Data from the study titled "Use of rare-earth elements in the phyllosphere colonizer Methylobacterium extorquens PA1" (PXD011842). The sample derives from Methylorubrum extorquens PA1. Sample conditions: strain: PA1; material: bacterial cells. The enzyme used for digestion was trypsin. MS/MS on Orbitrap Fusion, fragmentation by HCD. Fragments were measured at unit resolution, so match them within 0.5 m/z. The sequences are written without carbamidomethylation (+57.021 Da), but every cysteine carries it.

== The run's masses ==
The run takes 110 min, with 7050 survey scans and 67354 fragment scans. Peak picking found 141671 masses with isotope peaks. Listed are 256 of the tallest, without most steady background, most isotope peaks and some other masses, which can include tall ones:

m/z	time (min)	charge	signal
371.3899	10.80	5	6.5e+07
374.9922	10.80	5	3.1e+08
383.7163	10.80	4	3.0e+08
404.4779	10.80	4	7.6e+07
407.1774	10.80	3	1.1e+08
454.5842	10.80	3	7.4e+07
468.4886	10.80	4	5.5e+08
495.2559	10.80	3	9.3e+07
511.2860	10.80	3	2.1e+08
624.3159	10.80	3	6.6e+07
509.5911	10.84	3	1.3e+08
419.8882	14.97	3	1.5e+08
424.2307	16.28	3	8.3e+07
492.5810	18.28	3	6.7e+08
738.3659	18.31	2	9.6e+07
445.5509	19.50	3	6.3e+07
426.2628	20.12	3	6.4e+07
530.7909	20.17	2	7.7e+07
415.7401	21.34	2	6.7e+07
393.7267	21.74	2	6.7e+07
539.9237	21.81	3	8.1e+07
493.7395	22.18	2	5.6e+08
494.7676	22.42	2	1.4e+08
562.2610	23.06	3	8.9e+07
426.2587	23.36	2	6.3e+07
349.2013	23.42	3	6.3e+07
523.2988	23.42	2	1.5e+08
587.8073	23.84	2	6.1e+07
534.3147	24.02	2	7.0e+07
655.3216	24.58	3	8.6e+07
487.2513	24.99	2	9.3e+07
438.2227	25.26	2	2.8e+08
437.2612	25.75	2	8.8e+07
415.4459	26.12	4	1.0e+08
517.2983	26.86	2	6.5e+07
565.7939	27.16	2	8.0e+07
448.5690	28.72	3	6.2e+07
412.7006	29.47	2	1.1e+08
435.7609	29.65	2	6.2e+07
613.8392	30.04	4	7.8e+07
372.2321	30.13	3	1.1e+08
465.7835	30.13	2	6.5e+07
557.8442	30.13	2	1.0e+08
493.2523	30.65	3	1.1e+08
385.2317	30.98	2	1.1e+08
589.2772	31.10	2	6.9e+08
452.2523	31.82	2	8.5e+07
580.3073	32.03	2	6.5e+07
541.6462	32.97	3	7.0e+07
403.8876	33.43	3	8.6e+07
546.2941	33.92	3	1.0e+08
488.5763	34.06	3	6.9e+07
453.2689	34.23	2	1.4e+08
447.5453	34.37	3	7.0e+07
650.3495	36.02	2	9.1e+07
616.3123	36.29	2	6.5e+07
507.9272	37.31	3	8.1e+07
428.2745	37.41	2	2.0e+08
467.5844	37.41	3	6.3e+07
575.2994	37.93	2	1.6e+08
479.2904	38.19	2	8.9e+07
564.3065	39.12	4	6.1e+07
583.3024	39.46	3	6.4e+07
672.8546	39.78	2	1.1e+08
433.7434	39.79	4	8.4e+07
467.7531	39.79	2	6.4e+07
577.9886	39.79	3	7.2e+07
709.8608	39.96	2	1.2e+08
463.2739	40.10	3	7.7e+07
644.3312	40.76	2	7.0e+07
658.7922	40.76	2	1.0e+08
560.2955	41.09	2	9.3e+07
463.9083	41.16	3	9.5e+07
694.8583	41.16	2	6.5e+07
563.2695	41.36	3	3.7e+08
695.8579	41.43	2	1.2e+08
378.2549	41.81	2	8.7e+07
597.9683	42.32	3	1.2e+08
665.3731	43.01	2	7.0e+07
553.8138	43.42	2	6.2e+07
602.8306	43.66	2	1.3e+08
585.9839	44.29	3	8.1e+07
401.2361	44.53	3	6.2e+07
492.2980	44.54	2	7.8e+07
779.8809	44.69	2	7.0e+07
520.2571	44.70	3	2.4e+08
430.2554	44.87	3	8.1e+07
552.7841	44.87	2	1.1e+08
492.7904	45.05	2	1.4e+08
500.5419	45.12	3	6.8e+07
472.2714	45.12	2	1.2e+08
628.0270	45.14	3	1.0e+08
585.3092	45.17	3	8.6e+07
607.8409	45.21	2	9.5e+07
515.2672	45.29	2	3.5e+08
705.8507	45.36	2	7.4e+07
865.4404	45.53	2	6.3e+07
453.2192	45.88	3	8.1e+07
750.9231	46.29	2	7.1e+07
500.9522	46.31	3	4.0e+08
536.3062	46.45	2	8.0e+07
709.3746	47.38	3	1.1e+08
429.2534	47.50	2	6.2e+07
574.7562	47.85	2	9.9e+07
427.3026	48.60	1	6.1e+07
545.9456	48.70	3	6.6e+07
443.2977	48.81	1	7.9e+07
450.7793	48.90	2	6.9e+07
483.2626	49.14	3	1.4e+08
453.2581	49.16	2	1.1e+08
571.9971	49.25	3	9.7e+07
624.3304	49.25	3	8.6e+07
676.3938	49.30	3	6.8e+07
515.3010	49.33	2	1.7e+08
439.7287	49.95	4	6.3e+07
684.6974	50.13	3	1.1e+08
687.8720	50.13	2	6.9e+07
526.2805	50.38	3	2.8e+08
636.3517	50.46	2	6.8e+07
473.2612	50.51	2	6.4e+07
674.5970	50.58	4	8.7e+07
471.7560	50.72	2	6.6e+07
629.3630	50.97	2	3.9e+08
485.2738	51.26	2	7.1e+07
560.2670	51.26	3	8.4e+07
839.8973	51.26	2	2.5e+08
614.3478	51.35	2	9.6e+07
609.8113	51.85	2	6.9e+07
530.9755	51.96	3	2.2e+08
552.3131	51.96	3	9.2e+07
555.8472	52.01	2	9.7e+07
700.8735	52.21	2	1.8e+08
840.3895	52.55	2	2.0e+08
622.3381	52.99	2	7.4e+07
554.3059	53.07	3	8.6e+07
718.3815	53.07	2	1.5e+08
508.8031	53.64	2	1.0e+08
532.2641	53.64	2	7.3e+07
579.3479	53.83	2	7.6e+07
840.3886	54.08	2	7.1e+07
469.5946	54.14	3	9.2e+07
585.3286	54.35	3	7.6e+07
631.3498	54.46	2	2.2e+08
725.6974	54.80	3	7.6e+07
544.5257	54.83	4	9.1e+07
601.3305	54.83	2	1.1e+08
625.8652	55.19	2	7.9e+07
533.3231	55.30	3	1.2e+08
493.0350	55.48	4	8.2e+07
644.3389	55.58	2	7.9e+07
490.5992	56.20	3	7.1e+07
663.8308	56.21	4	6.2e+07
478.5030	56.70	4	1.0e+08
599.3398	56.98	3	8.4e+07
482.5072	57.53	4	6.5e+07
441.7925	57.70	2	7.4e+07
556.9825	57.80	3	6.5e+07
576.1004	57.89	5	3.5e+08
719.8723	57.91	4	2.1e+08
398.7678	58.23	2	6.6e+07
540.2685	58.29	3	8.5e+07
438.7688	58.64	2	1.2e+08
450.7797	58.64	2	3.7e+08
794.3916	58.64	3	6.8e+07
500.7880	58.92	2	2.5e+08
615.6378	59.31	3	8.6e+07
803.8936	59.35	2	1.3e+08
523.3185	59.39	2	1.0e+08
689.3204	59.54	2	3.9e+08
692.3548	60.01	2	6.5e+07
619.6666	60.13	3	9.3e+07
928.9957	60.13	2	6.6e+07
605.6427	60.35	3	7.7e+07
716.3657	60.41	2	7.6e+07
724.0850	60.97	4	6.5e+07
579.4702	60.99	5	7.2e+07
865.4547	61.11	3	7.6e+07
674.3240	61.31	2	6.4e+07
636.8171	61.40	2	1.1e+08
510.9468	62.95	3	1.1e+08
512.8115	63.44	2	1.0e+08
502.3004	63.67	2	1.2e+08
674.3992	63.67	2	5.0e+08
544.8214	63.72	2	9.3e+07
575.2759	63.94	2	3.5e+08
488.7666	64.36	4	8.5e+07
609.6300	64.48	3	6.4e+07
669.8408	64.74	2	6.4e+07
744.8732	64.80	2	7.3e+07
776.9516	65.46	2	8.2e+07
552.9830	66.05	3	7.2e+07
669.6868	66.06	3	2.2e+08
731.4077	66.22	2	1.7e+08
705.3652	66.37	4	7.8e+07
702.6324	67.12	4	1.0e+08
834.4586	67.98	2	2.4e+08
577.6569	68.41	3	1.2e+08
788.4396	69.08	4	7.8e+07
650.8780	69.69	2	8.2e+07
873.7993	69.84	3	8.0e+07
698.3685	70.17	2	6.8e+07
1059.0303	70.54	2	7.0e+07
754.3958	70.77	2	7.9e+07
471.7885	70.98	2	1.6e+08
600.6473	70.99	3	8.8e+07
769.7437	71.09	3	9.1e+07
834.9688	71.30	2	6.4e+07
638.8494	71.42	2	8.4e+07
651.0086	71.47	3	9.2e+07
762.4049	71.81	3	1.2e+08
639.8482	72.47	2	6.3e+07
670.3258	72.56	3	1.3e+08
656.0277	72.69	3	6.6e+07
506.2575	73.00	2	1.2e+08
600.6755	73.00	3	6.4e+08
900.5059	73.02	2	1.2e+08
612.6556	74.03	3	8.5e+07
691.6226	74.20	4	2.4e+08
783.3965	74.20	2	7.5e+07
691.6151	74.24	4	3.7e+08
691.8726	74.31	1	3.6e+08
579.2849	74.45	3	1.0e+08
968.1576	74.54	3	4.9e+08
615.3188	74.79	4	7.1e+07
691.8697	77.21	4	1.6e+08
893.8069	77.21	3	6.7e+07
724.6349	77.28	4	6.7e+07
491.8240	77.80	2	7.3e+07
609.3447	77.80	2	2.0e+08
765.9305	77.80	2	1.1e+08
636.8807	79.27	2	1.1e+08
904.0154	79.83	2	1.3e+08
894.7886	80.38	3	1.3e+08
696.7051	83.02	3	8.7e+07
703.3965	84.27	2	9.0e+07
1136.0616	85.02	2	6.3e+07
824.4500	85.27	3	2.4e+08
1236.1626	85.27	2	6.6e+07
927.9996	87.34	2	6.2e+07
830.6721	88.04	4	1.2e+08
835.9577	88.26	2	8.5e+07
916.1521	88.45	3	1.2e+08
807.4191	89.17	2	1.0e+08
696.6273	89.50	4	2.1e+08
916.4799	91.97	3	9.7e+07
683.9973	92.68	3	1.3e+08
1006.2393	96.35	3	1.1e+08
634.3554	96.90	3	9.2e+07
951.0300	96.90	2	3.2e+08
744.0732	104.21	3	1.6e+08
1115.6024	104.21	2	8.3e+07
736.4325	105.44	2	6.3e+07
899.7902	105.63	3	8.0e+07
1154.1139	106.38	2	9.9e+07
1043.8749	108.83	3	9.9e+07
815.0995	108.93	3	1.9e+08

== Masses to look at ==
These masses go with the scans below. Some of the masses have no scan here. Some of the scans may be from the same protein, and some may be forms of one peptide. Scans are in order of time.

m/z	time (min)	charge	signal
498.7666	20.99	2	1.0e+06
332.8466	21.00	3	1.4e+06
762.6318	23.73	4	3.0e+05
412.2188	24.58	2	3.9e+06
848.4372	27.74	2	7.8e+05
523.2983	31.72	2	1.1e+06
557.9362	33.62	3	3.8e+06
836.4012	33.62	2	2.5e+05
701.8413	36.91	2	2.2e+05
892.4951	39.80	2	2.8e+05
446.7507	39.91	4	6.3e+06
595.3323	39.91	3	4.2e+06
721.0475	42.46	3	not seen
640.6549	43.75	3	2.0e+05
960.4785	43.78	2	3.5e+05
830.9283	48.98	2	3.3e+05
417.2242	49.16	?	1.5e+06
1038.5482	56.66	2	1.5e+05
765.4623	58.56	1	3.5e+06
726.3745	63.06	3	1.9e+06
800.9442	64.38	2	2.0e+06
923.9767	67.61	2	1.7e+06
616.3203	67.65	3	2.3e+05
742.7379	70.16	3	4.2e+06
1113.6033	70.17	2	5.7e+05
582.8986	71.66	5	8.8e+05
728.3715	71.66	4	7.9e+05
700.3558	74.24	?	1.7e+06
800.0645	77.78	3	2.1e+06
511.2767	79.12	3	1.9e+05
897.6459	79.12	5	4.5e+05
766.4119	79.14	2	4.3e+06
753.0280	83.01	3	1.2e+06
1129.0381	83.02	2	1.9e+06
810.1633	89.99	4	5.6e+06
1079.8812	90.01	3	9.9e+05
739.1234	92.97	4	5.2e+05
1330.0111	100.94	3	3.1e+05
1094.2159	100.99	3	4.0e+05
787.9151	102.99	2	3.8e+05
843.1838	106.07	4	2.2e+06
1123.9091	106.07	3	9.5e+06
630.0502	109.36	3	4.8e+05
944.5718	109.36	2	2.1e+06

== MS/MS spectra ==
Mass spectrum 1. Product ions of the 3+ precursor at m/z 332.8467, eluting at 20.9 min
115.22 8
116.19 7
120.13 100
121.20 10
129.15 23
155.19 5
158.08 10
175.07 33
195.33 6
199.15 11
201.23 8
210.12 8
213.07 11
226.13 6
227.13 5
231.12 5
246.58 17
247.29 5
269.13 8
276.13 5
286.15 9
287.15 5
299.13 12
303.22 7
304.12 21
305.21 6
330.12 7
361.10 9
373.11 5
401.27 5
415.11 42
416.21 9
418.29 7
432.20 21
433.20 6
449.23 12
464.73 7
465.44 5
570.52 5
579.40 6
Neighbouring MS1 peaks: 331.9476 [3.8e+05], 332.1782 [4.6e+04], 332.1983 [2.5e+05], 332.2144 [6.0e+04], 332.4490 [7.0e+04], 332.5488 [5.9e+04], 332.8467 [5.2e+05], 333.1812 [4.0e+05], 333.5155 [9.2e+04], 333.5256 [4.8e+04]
Peptide: FKAAFQER (confident)
Fragment assignments: 120.13 -> imm F; 415.11 -> y3-NH3; 175.07 -> y1; 432.20 -> y3; 304.12 -> y2; 158.08 -> y1-NH3; 361.10 -> y6^2; 416.21 -> y3-NH3 iso1; 286.15 -> y2-H2O; 418.29 -> b4; 330.12 -> b3-NH3; 579.40 -> y4; 433.20 -> y3 iso1; 276.13 -> b2

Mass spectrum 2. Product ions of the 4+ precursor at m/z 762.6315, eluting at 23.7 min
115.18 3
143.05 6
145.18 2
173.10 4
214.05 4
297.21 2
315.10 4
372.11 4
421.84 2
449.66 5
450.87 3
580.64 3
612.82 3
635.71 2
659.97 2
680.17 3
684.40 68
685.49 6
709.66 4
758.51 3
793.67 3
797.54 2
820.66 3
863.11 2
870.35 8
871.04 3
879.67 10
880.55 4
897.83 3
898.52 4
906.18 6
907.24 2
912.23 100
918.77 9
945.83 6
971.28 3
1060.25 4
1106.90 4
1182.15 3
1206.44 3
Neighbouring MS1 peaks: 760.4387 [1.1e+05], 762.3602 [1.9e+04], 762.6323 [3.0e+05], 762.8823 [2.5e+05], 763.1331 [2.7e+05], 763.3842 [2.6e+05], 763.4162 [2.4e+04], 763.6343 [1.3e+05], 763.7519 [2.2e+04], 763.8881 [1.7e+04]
Peptide: AAATPPQQATAVSNPSGKTEGGKPADGGEPQK (fairly confident)
Fragment assignments: 912.23 -> y28^3; 879.67 -> y27^3; 918.77 -> y19-H2O^2 or y19-NH3^2; 870.35 -> y18^2; 143.05 -> b2; 449.66 -> y9^2; 372.11 -> y3; 315.10 -> b4; 214.05 -> b3; 898.52 -> y9; 115.18 -> a2

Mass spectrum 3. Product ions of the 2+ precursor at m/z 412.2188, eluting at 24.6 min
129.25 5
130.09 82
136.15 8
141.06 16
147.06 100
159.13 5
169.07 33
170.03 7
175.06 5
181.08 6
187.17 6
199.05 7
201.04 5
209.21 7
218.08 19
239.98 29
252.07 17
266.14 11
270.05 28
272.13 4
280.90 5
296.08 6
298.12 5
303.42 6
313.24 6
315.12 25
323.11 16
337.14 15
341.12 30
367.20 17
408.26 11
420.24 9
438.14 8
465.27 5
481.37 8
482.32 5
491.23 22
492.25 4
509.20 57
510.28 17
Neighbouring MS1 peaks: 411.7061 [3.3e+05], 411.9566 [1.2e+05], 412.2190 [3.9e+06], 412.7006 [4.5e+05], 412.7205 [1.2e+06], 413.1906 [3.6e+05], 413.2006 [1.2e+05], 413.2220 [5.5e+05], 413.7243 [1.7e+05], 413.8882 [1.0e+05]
Peptide: none found

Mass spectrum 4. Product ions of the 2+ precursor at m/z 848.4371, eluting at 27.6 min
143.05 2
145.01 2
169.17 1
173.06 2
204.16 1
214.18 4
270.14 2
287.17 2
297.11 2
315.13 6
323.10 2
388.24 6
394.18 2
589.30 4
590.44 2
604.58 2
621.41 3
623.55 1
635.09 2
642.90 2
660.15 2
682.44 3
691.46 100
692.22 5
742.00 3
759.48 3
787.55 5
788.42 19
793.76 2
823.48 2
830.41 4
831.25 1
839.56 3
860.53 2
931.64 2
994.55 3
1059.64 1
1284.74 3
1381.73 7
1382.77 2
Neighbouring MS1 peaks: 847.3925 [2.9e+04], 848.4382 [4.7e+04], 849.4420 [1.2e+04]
Against scan 2, this peptide measures about 1351.64 Da lighter. Shared peaks include that scan's b2, b3 and b4.
Peptide: AAATPPQQATAVSNPSGK (confident)
Fragment assignments: 691.46 -> y14^2; 1381.73 -> y14; 388.24 -> y4; 315.13 -> b4; 214.18 -> b3; 589.30 -> y6; 1284.74 -> y13; 682.44 -> y14-H2O^2; 759.48 -> y8; 839.56 -> prec-H2O^2; 742.00 -> y15^2; 931.64 -> y10; 1382.77 -> y14 iso1; 394.18 -> b5-H2O; 642.90 -> y13^2; 143.05 -> b2; 590.44 -> y6 iso1; 204.16 -> y2

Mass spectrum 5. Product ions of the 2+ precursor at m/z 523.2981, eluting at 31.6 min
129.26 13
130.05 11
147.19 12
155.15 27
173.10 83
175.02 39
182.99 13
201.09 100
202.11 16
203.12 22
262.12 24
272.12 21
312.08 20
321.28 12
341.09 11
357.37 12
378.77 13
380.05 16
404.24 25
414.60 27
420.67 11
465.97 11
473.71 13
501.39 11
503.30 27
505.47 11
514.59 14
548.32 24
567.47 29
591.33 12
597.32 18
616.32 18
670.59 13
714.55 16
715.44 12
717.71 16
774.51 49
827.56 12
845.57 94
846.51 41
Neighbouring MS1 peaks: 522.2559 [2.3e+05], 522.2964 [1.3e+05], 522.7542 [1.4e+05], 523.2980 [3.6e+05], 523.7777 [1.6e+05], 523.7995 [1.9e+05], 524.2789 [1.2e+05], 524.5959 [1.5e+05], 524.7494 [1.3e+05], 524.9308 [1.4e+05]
Peptide: AEAGTIVGTVK (confident)
Fragment assignments: 201.09 -> b2; 845.57 -> y9; 173.10 -> a2; 774.51 -> y8; 846.51 -> y9 iso1; 503.30 -> y5; 404.24 -> y4; 272.12 -> b3; 616.32 -> y6; 514.59 -> prec-H2O^2; 182.99 -> b2-H2O; 147.19 -> y1

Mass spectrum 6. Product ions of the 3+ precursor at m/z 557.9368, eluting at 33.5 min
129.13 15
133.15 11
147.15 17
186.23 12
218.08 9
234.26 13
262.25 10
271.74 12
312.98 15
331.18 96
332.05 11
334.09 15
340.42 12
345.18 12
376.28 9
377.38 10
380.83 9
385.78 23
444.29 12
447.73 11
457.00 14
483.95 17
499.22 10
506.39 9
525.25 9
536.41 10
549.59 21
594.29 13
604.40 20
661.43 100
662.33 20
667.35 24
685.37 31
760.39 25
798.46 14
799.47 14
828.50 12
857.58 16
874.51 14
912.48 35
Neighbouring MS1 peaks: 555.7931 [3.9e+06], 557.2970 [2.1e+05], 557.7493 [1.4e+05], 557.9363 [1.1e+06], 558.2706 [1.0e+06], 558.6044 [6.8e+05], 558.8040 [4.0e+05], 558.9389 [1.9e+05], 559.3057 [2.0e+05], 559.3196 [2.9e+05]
Peptide: ATHGGTCLNVGCIPSK (confident)
Fragment assignments: 661.43 -> y6; 331.18 -> y3; 912.48 -> b9; 685.37 -> b7; 760.39 -> y7; 667.35 -> b7-H2O; 604.40 -> y5; 662.33 -> y6 iso1; 147.15 -> y1; 457.00 -> b9^2; 874.51 -> y8; 798.46 -> b8; 234.26 -> y2; 444.29 -> y4; 447.73 -> b9-H2O^2; 506.39 -> b10^2; 380.83 -> y7^2; 525.25 -> b6

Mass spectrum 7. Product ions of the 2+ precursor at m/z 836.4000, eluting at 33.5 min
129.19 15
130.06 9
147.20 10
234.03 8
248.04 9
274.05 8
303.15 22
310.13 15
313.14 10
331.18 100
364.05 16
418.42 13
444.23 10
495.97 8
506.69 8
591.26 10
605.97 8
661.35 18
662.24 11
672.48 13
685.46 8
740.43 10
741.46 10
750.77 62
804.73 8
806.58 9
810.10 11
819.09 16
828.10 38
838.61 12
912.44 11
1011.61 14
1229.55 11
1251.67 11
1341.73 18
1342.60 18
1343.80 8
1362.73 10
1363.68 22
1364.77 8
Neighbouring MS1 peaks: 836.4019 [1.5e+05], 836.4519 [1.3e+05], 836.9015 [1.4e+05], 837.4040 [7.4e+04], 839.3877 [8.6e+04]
Same neutral mass as scan 6, in a different charge state and at about the same time. Recurring here: scan 6's b7, b9, b10^2, y1, y2, y3, y4 and y6.
Peptide: ATHGGTCLNVGCIPSK (confident)
Fragment assignments: 331.18 -> y3; 750.77 -> y14^2; 661.35 -> y6; 1341.73 -> b13; 1342.60 -> b13 iso1; 310.13 -> b3; 129.19 -> y1-H2O; 1011.61 -> b10; 912.44 -> b9; 1362.73 -> y13; 444.23 -> y4; 313.14 -> y3-H2O; 147.20 -> y1; 234.03 -> y2; 685.46 -> b7; 605.97 -> b12-H2O^2; 506.69 -> b10^2

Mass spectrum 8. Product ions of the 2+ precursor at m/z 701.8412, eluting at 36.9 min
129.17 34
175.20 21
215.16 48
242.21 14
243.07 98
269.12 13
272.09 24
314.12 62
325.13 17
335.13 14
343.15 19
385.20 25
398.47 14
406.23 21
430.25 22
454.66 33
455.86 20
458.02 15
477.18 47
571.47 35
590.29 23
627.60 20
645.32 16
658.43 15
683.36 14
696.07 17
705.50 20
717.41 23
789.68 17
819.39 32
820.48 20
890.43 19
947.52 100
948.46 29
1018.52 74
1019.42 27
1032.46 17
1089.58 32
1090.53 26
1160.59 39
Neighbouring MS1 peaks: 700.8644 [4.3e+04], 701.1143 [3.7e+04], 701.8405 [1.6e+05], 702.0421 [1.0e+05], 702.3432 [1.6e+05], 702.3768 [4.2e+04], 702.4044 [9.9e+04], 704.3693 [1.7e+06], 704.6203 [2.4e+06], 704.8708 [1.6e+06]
Peptide: IEAAAGANDLAACR (confident)
Fragment assignments: 947.52 -> y9; 243.07 -> b2; 1018.52 -> y10; 314.12 -> b3; 215.16 -> a2; 477.18 -> y4; 1160.59 -> y12; 1089.58 -> y11; 819.39 -> y7; 948.46 -> y9 iso1; 1019.42 -> y10 iso1; 1090.53 -> y11 iso1; 385.20 -> b4; 590.29 -> y5; 175.20 -> y1; 406.23 -> y3; 820.48 -> y7 iso1; 705.50 -> y6; 890.43 -> y8; 645.32 -> y13^2; 335.13 -> y2

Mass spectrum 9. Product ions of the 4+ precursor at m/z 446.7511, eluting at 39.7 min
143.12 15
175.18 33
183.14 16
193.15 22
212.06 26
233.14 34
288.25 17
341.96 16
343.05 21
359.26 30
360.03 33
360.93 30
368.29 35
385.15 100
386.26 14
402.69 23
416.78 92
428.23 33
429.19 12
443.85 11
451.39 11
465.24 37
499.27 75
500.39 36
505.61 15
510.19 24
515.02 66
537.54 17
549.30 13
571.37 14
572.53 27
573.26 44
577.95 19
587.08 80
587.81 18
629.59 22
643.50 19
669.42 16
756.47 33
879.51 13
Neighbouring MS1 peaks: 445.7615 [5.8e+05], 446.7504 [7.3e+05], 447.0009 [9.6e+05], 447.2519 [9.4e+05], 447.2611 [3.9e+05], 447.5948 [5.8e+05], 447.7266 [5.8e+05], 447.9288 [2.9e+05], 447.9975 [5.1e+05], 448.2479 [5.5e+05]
Peptide: RGETKYPPVSGINPLR (confident)
Fragment assignments: 385.15 -> y3; 416.78 -> b7^2; 587.08 -> b11^2; 499.27 -> y4; 515.02 -> b9^2; 465.24 -> b8^2; 368.29 -> b6^2; 175.18 -> y1; 428.23 -> y8^2; 756.47 -> y7; 193.15 -> y3^2; 343.05 -> b3; 643.50 -> b12^2; 577.95 -> b11-H2O^2; 537.54 -> b15^3 or y15-H2O^3; 288.25 -> y2; 669.42 -> y6; 386.26 -> y3 iso1; 549.30 -> b10-H2O^2

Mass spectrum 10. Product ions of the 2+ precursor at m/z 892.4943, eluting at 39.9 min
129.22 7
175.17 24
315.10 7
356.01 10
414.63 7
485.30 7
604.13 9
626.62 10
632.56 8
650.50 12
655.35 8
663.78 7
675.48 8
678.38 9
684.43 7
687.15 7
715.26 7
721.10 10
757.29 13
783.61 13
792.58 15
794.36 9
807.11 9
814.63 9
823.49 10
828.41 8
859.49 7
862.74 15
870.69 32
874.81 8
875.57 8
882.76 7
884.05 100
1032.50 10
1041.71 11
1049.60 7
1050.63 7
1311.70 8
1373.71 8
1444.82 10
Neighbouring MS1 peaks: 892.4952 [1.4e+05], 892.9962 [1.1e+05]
Peptide: RGETKYPPVSGINPLR (fairly confident)
Fragment assignments: 175.17 -> y1; 1032.50 -> y10-NH3; 814.63 -> y15^2 or b7-H2O; 129.22 -> a1; 1049.60 -> y10; 315.10 -> a3

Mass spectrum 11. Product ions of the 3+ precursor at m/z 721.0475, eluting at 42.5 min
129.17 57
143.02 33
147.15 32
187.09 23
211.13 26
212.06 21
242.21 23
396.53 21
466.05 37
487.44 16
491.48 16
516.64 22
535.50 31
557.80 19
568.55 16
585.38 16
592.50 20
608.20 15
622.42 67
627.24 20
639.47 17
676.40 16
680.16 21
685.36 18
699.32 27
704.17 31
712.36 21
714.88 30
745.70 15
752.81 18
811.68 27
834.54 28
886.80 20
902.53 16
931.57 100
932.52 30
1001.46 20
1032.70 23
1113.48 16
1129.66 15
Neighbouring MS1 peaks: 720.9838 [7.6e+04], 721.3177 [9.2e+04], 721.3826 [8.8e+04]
Peptide: LKMQGSEQVQTPIVSSTTAR (fairly confident)
Fragment assignments: 931.57 -> y9; 622.42 -> y6; 535.50 -> y5; 932.52 -> y9 iso1; 834.54 -> y8; 1032.70 -> y10; 187.09 -> b3^2; 242.21 -> b2; 1001.46 -> b9; 902.53 -> b8; 1129.66 -> b10

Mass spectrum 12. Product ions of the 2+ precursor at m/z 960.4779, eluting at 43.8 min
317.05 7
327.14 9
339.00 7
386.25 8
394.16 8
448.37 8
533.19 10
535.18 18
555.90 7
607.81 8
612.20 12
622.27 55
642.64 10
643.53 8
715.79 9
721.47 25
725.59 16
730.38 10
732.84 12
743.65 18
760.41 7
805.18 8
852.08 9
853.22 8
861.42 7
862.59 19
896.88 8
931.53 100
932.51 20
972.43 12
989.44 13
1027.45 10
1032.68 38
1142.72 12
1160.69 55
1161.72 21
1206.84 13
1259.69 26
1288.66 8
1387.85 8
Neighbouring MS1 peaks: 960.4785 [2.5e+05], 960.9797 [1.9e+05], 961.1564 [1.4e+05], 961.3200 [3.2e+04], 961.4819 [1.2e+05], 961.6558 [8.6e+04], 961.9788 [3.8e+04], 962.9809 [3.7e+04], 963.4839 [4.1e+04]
Against scan 11, the neutral mass is about 241.18 Da lighter. Recurring here: that scan's y5, y6, y9 and y10. Moved by the same mass: that scan's b9 to 760.41 (b7 here).
Peptide: MQGSEQVQTPIVSSTTAR (confident)
Fragment assignments: 931.53 -> y9; 1160.69 -> y11; 622.27 -> y6; 1032.68 -> y10; 1259.69 -> y12; 721.47 -> y7; 1161.72 -> y11 iso1; 932.51 -> y9 iso1; 535.18 -> y5; 989.44 -> b9; 972.43 -> b9-NH3; 533.19 -> b5; 1387.85 -> y13; 448.37 -> y4; 386.25 -> b4-H2O; 760.41 -> b7; 317.05 -> b3

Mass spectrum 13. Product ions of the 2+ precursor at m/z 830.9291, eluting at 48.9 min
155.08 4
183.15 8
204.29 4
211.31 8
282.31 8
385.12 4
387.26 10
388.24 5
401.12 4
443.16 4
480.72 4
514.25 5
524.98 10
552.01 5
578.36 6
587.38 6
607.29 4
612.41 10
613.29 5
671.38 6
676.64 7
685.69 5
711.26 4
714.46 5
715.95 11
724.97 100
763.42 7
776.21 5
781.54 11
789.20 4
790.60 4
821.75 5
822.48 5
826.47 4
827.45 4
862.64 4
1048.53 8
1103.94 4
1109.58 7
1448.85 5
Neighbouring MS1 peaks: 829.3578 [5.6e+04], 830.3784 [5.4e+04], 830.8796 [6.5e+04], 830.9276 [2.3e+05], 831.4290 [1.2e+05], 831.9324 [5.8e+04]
Peptide: VLPGMDGEVGKQFQR (confident)
Fragment assignments: 724.97 -> y13^2; 781.54 -> y14^2; 715.95 -> y13-H2O^2; 524.98 -> y9^2; 282.31 -> a3; 1048.53 -> y9; 763.42 -> y6; 578.36 -> y4; 613.29 -> b6; 862.64 -> y7

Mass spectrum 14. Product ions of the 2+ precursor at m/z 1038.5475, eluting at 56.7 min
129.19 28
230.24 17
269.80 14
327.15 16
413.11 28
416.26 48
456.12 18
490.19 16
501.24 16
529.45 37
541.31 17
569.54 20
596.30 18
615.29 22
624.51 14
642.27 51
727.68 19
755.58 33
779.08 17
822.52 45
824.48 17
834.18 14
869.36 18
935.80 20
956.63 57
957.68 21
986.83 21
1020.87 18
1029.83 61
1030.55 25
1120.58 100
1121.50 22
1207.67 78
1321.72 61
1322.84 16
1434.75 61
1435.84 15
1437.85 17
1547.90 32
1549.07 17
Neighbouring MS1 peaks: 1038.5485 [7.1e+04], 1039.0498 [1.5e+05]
Peptide: TKWIILNSPSNPSGAAYTR (fairly confident)
Fragment assignments: 1120.58 -> y11; 1207.67 -> y12; 1321.72 -> y13; 1434.75 -> y14; 1029.83 -> prec-H2O^2; 956.63 -> b8; 416.26 -> b3; 822.52 -> y8; 529.45 -> b4; 755.58 -> b6; 1547.90 -> y15; 1121.50 -> y11 iso1; 957.68 -> b8 iso1; 727.68 -> a6; 230.24 -> b2; 1549.07 -> y15 iso1; 1322.84 -> y13 iso1; 1435.84 -> y14 iso1; 624.51 -> b5-H2O

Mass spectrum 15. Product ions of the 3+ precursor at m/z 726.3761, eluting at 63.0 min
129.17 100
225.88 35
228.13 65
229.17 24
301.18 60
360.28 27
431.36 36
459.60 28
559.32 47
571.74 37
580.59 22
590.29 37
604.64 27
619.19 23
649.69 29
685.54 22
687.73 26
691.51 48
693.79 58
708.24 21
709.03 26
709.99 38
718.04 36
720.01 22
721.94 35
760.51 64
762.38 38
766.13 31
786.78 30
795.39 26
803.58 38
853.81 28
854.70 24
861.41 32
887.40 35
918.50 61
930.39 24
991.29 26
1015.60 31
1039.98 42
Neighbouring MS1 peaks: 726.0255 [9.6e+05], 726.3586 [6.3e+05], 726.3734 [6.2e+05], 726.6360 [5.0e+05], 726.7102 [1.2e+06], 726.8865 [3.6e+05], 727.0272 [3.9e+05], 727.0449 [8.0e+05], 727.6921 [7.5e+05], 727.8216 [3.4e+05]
Peptide: VPYTEGLGLETVGVATDDKGR (confident)
Fragment assignments: 760.51 -> b7; 918.50 -> y9; 691.51 -> y6; 1039.98 -> y20^2; 762.38 -> y7; 590.29 -> y5 or b5; 431.36 -> y8^2; 861.41 -> y8; 766.13 -> y15^2; 459.60 -> y9^2; 360.28 -> y3; 991.29 -> y19^2; 930.39 -> b9; 580.59 -> b11^2; 708.24 -> b14^2

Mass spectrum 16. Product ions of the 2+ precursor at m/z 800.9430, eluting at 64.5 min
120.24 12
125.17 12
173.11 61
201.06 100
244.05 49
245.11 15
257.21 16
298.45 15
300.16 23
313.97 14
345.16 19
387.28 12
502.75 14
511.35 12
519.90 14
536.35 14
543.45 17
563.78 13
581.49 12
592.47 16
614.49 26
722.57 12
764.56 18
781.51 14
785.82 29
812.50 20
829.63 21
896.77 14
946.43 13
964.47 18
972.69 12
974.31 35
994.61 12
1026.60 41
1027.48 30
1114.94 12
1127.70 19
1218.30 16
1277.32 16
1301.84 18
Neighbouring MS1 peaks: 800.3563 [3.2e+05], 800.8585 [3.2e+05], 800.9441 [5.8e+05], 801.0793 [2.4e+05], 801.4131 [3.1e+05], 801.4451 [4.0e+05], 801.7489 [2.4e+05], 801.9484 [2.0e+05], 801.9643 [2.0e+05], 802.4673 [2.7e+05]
Peptide: TVVSSTGALELAEVPK (confident)
Fragment assignments: 201.06 -> b2; 173.11 -> a2; 244.05 -> y2; 1026.60 -> y10; 1027.48 -> y10 iso1; 614.49 -> b7-H2O; 300.16 -> b3; 1127.70 -> y11; 1301.84 -> y13; 543.45 -> y5; 387.28 -> b4

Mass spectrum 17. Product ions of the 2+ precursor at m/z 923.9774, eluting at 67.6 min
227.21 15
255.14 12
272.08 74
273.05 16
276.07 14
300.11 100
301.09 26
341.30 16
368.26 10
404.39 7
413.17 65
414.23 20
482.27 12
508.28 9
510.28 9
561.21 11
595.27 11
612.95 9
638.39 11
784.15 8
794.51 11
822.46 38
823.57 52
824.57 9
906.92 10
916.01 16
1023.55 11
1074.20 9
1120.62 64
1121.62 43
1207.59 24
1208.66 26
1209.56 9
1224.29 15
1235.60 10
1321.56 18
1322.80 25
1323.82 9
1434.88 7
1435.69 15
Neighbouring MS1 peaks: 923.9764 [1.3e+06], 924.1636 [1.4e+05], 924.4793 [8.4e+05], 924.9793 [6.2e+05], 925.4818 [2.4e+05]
Against scan 14, the neutral mass is about 229.14 Da lighter. The peaks in common include scan 14's y8, y11, y12, y13 and y14. Moved by the same mass: scan 14's b4 to 300.11 (b2 here).
Peptide: WIILNSPSNPSGAAYTR (confident)
Fragment assignments: 300.11 -> b2; 272.08 -> a2; 413.17 -> b3; 1120.62 -> y11; 1121.62 -> y11 iso1; 822.46 -> y8; 1207.59 -> y12; 414.23 -> b3 iso1; 1321.56 -> y13; 276.07 -> y2; 595.27 -> y12-H2O^2; 1023.55 -> y10; 561.21 -> y11^2; 638.39 -> y6; 510.28 -> y4; 508.28 -> b4-H2O; 1434.88 -> y14

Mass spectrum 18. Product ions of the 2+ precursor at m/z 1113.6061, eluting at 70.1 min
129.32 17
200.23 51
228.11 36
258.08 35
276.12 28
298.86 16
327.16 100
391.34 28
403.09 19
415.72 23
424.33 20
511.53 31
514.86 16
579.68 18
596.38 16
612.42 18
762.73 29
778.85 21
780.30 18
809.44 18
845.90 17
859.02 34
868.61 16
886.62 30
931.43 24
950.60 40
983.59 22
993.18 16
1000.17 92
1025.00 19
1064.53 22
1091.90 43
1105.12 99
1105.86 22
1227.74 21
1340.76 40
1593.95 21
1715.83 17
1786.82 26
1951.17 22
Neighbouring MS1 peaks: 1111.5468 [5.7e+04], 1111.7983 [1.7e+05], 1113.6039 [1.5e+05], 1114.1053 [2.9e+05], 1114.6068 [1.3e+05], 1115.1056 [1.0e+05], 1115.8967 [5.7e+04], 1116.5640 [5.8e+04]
Peptide: NIVIATGSDVTRLPGVEIDEK (confident)
Fragment assignments: 327.16 -> b3; 1000.17 -> y19^2; 200.23 -> a2; 950.60 -> y18^2; 1340.76 -> b13; 228.11 -> b2; 511.53 -> b5; 886.62 -> y8; 276.12 -> y2; 391.34 -> y3; 1786.82 -> y17; 1951.17 -> b19; 1227.74 -> b12; 1593.95 -> b16; 612.42 -> b6; 129.32 -> y1-H2O; 1715.83 -> y16; 868.61 -> y8-H2O

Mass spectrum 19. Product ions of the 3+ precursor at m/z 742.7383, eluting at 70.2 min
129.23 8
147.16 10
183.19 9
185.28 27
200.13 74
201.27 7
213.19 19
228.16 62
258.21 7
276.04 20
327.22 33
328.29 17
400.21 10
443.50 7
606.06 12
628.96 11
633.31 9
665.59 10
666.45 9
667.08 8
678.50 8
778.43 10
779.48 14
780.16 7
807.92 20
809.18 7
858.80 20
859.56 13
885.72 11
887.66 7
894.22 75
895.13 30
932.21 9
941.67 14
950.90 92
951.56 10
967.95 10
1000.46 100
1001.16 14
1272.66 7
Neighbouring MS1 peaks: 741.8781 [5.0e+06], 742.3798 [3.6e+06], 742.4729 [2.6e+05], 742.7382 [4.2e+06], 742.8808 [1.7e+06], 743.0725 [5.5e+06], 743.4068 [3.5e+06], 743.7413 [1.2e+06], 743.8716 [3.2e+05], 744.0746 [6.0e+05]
The same neutral mass as scan 18, at another charge and at about the same time. Recurring here: that scan's b2, b3, y2, y18^2 and y19^2.
Peptide: NIVIATGSDVTRLPGVEIDEK (confident)
Fragment assignments: 1000.46 -> y19^2; 950.90 -> y18^2; 894.22 -> y17^2; 200.13 -> a2; 228.16 -> b2; 327.22 -> b3; 276.04 -> y2; 858.80 -> y16^2; 807.92 -> y15^2; 941.67 -> y18-H2O^2; 779.48 -> y14^2; 628.96 -> y11^2; 147.16 -> y1; 633.31 -> y5; 129.23 -> y1-H2O; 667.08 -> y19^3; 678.50 -> y12^2; 258.21 -> y2-H2O

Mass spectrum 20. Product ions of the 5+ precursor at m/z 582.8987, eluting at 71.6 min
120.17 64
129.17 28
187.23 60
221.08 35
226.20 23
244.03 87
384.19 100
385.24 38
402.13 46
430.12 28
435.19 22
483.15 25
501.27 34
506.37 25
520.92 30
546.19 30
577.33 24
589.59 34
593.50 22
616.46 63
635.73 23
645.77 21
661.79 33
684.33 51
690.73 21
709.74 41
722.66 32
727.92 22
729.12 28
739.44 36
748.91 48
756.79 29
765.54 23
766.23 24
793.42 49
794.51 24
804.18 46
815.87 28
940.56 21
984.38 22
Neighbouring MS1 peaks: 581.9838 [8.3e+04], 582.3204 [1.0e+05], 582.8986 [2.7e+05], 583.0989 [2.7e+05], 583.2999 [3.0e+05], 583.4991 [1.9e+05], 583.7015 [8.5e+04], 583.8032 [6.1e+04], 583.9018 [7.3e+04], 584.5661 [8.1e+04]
Peptide: ALLHASEAFEEANKHFSELGIDVGTPK (confident)
Fragment assignments: 244.03 -> y2; 120.17 -> imm F; 616.46 -> y6; 793.42 -> b8; 402.13 -> y4; 804.18 -> b22^3; 501.27 -> y5; 756.79 -> b14^2; 129.17 -> y1-H2O; 815.87 -> b15-H2O^2; 506.37 -> b5; 483.15 -> y5-H2O; 794.51 -> b8 iso1; 226.20 -> y2-H2O; 635.73 -> b12^2; 593.50 -> b6 or b16-H2O^3; 435.19 -> b4; 940.56 -> b9

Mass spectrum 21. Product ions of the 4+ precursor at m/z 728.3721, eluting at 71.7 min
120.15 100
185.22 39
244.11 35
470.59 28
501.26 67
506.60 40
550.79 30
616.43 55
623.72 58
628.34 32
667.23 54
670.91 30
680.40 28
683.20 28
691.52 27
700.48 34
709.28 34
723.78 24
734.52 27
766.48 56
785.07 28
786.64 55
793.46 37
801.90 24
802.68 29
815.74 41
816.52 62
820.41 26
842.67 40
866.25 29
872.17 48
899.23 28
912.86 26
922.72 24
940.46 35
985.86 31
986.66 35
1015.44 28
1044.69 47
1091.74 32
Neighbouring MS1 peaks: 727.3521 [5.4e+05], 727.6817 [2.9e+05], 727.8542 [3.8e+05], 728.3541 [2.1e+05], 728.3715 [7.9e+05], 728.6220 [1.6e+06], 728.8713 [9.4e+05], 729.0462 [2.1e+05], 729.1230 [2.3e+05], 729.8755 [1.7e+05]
The same neutral mass as scan 20, in a different charge state and at about the same time. Shared peaks include scan 20's b8, b9, y2, y5 and y6.
Peptide: ALLHASEAFEEANKHFSELGIDVGTPK (confident)
Fragment assignments: 120.15 -> imm F; 501.26 -> y5; 786.64 -> y8; 616.43 -> y6; 872.17 -> y24^3; 185.22 -> b2; 793.46 -> b8; 940.46 -> b9; 244.11 -> y2; 709.28 -> b19^3; 700.48 -> y13^2; 1091.74 -> b20^2; 985.86 -> y18^2; 802.68 -> y22^3; 691.52 -> y13-H2O^2; 912.86 -> y17-H2O^2 or y17-NH3^2

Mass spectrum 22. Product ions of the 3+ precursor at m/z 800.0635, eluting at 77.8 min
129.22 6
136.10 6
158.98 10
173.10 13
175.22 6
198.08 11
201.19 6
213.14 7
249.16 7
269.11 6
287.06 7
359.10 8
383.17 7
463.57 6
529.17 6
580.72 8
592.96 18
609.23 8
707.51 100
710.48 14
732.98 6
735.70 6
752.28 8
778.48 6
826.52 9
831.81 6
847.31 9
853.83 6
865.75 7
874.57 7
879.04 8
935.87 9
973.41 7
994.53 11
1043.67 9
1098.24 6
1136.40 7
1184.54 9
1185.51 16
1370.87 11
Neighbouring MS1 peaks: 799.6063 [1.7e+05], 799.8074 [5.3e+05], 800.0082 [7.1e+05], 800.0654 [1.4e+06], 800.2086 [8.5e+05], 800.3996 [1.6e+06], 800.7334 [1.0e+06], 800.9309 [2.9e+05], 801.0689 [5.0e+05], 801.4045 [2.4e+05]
Peptide: ASGVDVISLSVGEPDFDTPDHIK (fairly confident)
Fragment assignments: 592.96 -> y10^2; 710.48 -> y6; 198.08 -> b3-H2O; 1370.87 -> y12; 158.98 -> b2; 935.87 -> y17^2; 826.52 -> y15-H2O^2; 1184.54 -> y10; 879.04 -> y16^2; 609.23 -> y5; 287.06 -> a4; 529.17 -> b6; 735.70 -> y13^2; 778.48 -> b16-H2O^2; 129.22 -> y1-H2O

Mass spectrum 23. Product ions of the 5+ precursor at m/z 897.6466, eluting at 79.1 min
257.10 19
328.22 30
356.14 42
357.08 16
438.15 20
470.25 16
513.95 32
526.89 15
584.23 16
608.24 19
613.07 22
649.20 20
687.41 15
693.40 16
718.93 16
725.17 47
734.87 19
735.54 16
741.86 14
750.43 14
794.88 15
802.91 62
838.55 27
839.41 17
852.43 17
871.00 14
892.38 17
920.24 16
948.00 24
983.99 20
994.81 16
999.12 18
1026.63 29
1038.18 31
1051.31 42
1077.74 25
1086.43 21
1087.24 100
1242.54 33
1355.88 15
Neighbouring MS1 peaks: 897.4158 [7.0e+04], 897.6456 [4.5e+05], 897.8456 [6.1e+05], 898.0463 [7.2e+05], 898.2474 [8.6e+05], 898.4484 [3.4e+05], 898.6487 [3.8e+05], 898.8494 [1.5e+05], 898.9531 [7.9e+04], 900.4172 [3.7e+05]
Peptide: not identified

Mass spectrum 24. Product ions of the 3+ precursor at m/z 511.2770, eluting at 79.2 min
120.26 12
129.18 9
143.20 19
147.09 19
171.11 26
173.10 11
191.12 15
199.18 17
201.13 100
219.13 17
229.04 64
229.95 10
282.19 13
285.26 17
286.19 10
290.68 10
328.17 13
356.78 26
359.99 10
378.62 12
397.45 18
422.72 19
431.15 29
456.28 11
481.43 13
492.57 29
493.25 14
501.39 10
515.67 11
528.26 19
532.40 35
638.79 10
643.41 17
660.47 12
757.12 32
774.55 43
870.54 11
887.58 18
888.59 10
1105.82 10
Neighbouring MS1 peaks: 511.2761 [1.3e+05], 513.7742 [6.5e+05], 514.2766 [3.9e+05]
Peptide: DLVVSMLNQTNGLK (confident)
Fragment assignments: 201.13 -> a2; 229.04 -> b2; 774.55 -> y7; 532.40 -> y5; 431.15 -> y4; 147.09 -> y1; 887.58 -> y8; 643.41 -> y6-NH3 or y12-H2O^2; 328.17 -> b3; 660.47 -> y6; 888.59 -> y8 iso1; 129.18 -> y1-H2O

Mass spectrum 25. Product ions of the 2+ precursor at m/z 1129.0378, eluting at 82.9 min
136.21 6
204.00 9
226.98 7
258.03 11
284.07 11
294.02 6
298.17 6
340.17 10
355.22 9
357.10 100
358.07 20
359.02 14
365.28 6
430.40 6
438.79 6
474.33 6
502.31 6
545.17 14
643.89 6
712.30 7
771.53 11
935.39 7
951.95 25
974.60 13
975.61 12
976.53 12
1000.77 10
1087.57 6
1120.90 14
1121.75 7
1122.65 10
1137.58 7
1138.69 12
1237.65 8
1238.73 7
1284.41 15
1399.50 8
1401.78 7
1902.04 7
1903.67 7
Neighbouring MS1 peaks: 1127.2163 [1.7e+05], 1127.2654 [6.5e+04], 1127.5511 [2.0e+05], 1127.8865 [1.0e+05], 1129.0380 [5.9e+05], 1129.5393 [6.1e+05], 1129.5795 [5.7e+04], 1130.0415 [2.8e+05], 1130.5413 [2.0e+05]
Peptide: CPVPEGAFYVYPSCAELIGK (fairly confident)
Fragment assignments: 357.10 -> b3; 358.07 -> b3 iso1; 1120.90 -> prec-NH3^2; 974.60 -> y9; 258.03 -> b2; 1000.77 -> y18^2; 340.17 -> b3-NH3; 204.00 -> y2; 1399.50 -> y12; 1137.58 -> y10; 430.40 -> y4; 136.21 -> imm Y

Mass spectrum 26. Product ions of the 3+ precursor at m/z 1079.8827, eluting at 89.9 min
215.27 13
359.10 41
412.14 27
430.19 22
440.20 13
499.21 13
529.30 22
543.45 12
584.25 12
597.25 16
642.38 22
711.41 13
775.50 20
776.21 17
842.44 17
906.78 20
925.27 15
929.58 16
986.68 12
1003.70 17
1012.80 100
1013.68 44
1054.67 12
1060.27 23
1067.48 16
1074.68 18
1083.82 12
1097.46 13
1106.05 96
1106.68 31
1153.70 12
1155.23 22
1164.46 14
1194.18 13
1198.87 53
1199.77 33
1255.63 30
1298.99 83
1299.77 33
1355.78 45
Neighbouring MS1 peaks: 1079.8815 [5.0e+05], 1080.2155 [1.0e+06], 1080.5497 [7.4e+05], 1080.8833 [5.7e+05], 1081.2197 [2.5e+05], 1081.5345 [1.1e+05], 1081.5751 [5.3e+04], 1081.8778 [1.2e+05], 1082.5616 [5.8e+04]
Compared with scan 22, the neutral mass is about 839.46 Da heavier. The peaks in common include that scan's b6. Moved by the same mass, divided by the ion's charge: that scan's y10^2 to 1012.80 (y18^2 here), y13^2 to 1155.23 (y21^2 here), y16^2 to 1298.99 (y24^2 here).
Peptide: ASGVDVISLSVGEPDFDTPDHIKEAAIDAIR (fairly confident)
Fragment assignments: 1012.80 -> y18^2; 1298.99 -> y24^2; 1198.87 -> y22^2; 359.10 -> y3; 412.14 -> b5-H2O; 642.38 -> b7; 430.19 -> b5; 1155.23 -> y21^2; 529.30 -> b6; 906.78 -> y16^2; 775.50 -> y14^2; 1003.70 -> y18-H2O^2; 842.44 -> b9; 929.58 -> b10; 711.41 -> b8-H2O or y7-H2O; 543.45 -> b12^2; 986.68 -> y9

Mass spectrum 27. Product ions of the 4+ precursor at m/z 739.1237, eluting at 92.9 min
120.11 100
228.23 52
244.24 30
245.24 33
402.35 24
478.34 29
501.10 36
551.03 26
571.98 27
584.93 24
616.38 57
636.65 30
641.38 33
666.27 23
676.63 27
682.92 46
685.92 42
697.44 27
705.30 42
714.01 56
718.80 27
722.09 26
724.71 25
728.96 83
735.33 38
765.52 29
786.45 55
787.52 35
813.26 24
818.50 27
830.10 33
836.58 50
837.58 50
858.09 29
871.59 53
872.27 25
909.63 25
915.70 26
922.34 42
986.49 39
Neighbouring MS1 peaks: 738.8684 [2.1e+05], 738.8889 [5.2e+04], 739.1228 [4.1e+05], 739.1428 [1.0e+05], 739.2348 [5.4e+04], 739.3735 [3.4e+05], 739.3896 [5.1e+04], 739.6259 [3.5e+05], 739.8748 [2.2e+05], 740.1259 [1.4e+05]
Compared with scan 21, the neutral mass is about 43.01 Da heavier. The peaks in common include that scan's y2, y5, y6 and y8. Moved by the same mass: scan 21's b2 to 228.23, b8 to 836.58.
Peptide: [Carbamyl]-ALLHASEAFEEANKHFSELGIDVGTPK (fairly confident)
Fragment assignments: 120.11 -> imm F; 616.38 -> y6; 714.01 -> b13^2; 786.45 -> y8; 228.23 -> b2; 836.58 -> b8; 685.92 -> b18^3; 986.49 -> y18^2; 501.10 -> y5; 787.52 -> y8 iso1; 244.24 -> y2; 478.34 -> b4; 765.52 -> b7; 571.98 -> y16^3; 818.50 -> b8-H2O or b22^3; 909.63 -> y25^3; 402.35 -> y4

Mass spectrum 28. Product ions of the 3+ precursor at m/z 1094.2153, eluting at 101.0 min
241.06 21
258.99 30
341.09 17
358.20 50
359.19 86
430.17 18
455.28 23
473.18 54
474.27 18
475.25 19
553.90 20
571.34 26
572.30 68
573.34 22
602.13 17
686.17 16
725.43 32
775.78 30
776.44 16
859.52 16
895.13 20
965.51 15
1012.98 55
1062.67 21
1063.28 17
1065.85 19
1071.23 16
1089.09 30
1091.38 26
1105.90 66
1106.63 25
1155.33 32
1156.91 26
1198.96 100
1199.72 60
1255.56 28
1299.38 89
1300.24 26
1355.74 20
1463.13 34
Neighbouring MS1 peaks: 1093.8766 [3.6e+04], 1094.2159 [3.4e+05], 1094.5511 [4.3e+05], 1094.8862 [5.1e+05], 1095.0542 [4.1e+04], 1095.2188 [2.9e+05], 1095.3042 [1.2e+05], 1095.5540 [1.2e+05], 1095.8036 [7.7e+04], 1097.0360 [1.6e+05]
Peptide: [Carbamyl]-ASGVDVISLSVGEPDFDTPDHIKEAAIDAIR (doubtful)
Fragment assignments: 1198.96 -> y22^2; 359.19 -> y3; 572.30 -> b6; 1105.90 -> y20^2; 1012.98 -> y18^2; 473.18 -> b5; 358.20 -> b4; 1155.33 -> y21^2; 258.99 -> b3; 1255.56 -> y23^2; 1091.38 -> b21^2; 573.34 -> b6 iso1; 241.06 -> b3-H2O; 474.27 -> y4; 341.09 -> b4-NH3 or y3-H2O; 965.51 -> b19^2

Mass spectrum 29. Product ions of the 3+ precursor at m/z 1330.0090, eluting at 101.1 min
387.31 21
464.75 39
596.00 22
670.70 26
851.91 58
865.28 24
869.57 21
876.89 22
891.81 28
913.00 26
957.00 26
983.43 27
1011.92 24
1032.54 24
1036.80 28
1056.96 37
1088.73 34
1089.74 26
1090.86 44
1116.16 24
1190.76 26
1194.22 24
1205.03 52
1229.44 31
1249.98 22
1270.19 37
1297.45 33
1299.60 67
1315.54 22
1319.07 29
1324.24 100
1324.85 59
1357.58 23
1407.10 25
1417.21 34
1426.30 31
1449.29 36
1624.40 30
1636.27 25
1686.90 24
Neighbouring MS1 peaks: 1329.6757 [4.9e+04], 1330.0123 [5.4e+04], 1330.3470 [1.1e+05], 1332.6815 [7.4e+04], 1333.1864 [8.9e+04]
Peptide: TTETGKTIGSDQDFVTELLQAEGVAAVHGSAFGLGPNLR picked at isotope +1 (tentative) or TTETGKTIGSDQDFVTELLQAEGVAAVHGSAFGLGPN[Deamidated]LR (doubtful)
Fragment assignments (best match): 1324.85 -> y13; 1088.73 -> y11; 1089.74 -> y11 iso1; 1032.54 -> y21^2; 876.89 -> y18^2

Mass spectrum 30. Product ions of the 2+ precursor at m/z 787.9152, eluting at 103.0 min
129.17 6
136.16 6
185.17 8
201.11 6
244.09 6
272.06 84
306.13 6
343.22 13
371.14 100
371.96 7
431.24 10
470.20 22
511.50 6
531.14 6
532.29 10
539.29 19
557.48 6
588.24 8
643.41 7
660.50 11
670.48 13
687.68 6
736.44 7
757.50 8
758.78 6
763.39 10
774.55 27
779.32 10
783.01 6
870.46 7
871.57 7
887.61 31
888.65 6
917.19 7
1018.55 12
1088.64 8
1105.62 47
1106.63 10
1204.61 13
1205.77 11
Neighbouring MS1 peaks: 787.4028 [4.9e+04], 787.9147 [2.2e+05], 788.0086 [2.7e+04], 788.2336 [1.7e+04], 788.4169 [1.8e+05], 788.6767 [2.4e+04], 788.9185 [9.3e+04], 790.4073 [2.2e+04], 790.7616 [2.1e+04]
Compared with scan 24, this peptide measures about 43.01 Da heavier. The peaks in common include that scan's y4, y5, y6, y7 and y8. Moved by the same mass: that scan's b2 to 272.06, b3 to 371.14.
Peptide: [Carbamyl]-DLVVSMLNQTNGLK (fairly confident)
Fragment assignments: 371.14 -> b3; 272.06 -> b2; 1105.62 -> y10; 887.61 -> y8; 774.55 -> y7; 470.20 -> b4; 539.29 -> b5-H2O; 1204.61 -> y11; 343.22 -> a3; 1018.55 -> y9; 660.50 -> y6; 1205.77 -> y11 iso1; 431.24 -> y4; 1106.63 -> y10 iso1; 532.29 -> y5; 757.50 -> y7-NH3; 870.46 -> y8-NH3; 371.96 -> b3 iso1; 129.17 -> y1-H2O; 888.65 -> y8 iso1; 244.09 -> a2

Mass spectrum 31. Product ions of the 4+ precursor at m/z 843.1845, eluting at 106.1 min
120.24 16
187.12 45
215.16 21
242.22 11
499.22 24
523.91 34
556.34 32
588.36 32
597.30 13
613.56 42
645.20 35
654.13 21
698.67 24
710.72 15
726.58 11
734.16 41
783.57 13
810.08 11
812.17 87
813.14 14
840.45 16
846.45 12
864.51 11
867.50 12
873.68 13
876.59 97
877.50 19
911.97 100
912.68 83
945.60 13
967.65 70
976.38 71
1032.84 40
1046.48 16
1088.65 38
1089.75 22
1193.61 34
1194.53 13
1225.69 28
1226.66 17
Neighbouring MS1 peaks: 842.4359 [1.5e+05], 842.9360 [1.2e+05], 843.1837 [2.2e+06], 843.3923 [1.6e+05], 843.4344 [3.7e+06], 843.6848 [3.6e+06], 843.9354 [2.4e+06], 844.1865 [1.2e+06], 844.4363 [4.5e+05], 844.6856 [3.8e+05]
Peptide: TIGSDQDFVTELLQAEGVAAVHGSAFGLGPNLR (confident)
Fragment assignments: 911.97 -> y19^2; 876.59 -> y18^2; 812.17 -> y17^2; 976.38 -> y20^2; 187.12 -> a2; 613.56 -> y12^2; 734.16 -> y15^2; 1032.84 -> y21^2; 1088.65 -> y11; 1193.61 -> b11; 556.34 -> y5; 1225.69 -> y12; 698.67 -> y14^2; 499.22 -> y4; 1089.75 -> y11 iso1; 215.16 -> b2; 1226.66 -> y12 iso1; 1046.48 -> b10-H2O; 120.24 -> imm F; 1194.53 -> b11 iso1; 783.57 -> y16^2; 597.30 -> b11^2; 867.50 -> y18-H2O^2; 846.45 -> b8-H2O; 810.08 -> b15^2; 864.51 -> b8; 726.58 -> y7 or y22^3

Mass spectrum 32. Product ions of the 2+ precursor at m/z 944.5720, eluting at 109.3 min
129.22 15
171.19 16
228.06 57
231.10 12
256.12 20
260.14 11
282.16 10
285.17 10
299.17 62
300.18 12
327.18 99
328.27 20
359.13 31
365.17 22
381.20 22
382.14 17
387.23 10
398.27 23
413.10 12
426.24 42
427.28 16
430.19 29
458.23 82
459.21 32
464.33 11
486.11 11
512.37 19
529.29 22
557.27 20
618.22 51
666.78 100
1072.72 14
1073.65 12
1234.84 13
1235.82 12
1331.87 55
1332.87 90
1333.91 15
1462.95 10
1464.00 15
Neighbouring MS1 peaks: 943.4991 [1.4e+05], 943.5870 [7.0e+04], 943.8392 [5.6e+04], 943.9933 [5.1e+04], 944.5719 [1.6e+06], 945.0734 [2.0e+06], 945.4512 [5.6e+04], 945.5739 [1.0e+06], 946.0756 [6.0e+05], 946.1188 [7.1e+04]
Peptide: VAGVVMPPPLLALAALDLK (fairly confident)
Fragment assignments: 666.78 -> y13^2; 327.18 -> b4; 299.17 -> a4; 228.06 -> b3; 1331.87 -> y13; 618.22 -> y12^2; 426.24 -> b5; 398.27 -> a5; 529.29 -> a6; 557.27 -> b6; 171.19 -> b2; 427.28 -> b5 iso1; 1234.84 -> y12; 1235.82 -> y12 iso1; 464.33 -> y9^2; 260.14 -> y2; 1462.95 -> y14

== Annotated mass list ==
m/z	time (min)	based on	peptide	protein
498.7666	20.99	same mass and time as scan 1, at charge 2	FKAAFQER	Aminotransferase (A0A1S1P8P9)
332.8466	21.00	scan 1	FKAAFQER	Aminotransferase (A0A1S1P8P9)
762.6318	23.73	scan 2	AAATPPQQATAVSNPSGKTEGGKPADGGEPQK	Uncharacterized protein (A0AAX3WFX1)
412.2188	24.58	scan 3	unknown	-
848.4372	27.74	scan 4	AAATPPQQATAVSNPSGK	Uncharacterized protein (A0AAX3WFX1)
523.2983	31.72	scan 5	AEAGTIVGTVK	LPS-assembly lipoprotein (A0A2N9AUK3)
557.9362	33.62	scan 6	ATHGGTCLNVGCIPSK	lpd
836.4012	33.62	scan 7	ATHGGTCLNVGCIPSK	lpd
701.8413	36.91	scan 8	IEAAAGANDLAACR	Uncharacterized protein (A0AAX3WFX1)
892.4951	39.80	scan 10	RGETKYPPVSGINPLR	Aminotransferase (A0A1S1P8P9)
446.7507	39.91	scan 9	RGETKYPPVSGINPLR	Aminotransferase (A0A1S1P8P9)
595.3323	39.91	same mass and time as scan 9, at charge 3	RGETKYPPVSGINPLR	Aminotransferase (A0A1S1P8P9)
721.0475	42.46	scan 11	LKMQGSEQVQTPIVSSTTAR	LPS-assembly lipoprotein (A0A2N9AUK3)
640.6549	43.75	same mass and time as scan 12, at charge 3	MQGSEQVQTPIVSSTTAR	LPS-assembly lipoprotein (A0A2N9AUK3)
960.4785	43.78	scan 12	MQGSEQVQTPIVSSTTAR	LPS-assembly lipoprotein (A0A2N9AUK3)
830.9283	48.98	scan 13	VLPGMDGEVGKQFQR	lpd
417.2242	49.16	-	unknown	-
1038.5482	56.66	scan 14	TKWIILNSPSNPSGAAYTR	Aminotransferase (A0A1S1P8P9)
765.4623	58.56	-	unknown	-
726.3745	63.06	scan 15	VPYTEGLGLETVGVATDDKGR	lpd
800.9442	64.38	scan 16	TVVSSTGALELAEVPK	lpd
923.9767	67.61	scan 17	WIILNSPSNPSGAAYTR	Aminotransferase (A0A1S1P8P9)
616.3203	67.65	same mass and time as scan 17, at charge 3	WIILNSPSNPSGAAYTR	Aminotransferase (A0A1S1P8P9)
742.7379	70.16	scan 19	NIVIATGSDVTRLPGVEIDEK	lpd
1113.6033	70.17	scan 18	NIVIATGSDVTRLPGVEIDEK	lpd
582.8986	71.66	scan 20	ALLHASEAFEEANKHFSELGIDVGTPK	lpd
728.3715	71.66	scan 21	ALLHASEAFEEANKHFSELGIDVGTPK	lpd
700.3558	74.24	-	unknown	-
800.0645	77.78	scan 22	ASGVDVISLSVGEPDFDTPDHIK	Aminotransferase (A0A1S1P8P9)
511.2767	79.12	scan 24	DLVVSMLNQTNGLK	Aminotransferase (A0A1S1P8P9)
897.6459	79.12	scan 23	unknown	-
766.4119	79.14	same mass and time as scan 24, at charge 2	DLVVSMLNQTNGLK	Aminotransferase (A0A1S1P8P9)
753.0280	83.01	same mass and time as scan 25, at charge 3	CPVPEGAFYVYPSCAELIGK	Aminotransferase (A0A1S1P8P9)
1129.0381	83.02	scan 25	CPVPEGAFYVYPSCAELIGK	Aminotransferase (A0A1S1P8P9)
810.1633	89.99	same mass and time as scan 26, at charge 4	ASGVDVISLSVGEPDFDTPDHIKEAAIDAIR	Aminotransferase (A0A1S1P8P9)
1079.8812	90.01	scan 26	ASGVDVISLSVGEPDFDTPDHIKEAAIDAIR	Aminotransferase (A0A1S1P8P9)
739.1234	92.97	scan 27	[Carbamyl]-ALLHASEAFEEANKHFSELGIDVGTPK	lpd
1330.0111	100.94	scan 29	TTETGKTIGSDQDFVTELLQAEGVAAVHGSAFGLGPNLR picked at isotope +1 (only a guess)	Aminotransferase (A0A1S1P8P9), if the peptide is right
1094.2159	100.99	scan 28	[Carbamyl]-ASGVDVISLSVGEPDFDTPDHIKEAAIDAIR (only a guess)	Aminotransferase (A0A1S1P8P9), if the peptide is right
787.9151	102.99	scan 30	[Carbamyl]-DLVVSMLNQTNGLK	Aminotransferase (A0A1S1P8P9)
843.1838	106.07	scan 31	TIGSDQDFVTELLQAEGVAAVHGSAFGLGPNLR	Aminotransferase (A0A1S1P8P9)
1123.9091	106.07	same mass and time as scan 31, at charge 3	TIGSDQDFVTELLQAEGVAAVHGSAFGLGPNLR	Aminotransferase (A0A1S1P8P9)
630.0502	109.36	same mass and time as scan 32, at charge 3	VAGVVMPPPLLALAALDLK	a variant or close relative of Uncharacterized protein (A0AAX3WFX1)
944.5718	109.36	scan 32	VAGVVMPPPLLALAALDLK	a variant or close relative of Uncharacterized protein (A0AAX3WFX1)

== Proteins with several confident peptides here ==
- Scans 1, 9, 10, 14, 17, 22, 24, 25, 26, 30 and 31: 9 peptides of Aminotransferase (BK022_13195, A0A1S1P8P9, Methylorubrum extorquens). These scans cover residues 28-74, 165-183, 294-301, 303-336 and 343-375 of its 400 residues. Scans 28 and 29 may belong here too.
- Scans 2, 4, 8 and 32: 4 peptides of Uncharacterized protein (KEC54_01875, A0AAX3WFX1, Methylorubrum extorquens) or of its close relatives.
- Scans 5, 11 and 12: 3 peptides of LPS-assembly lipoprotein (TK0001_4413, A0A2N9AUK3, Methylorubrum extorquens). These scans cover residues 93-123 of its 188 residues.
- Scans 6, 7, 13, 15, 16, 18, 19, 20, 21 and 27: 6 peptides of Dihydrolipoyl dehydrogenase (lpd, A0A2N9AUD6, Methylorubrum extorquens). These scans cover residues 35-77, 138-174, 208-222 and 275-295 of its 467 residues.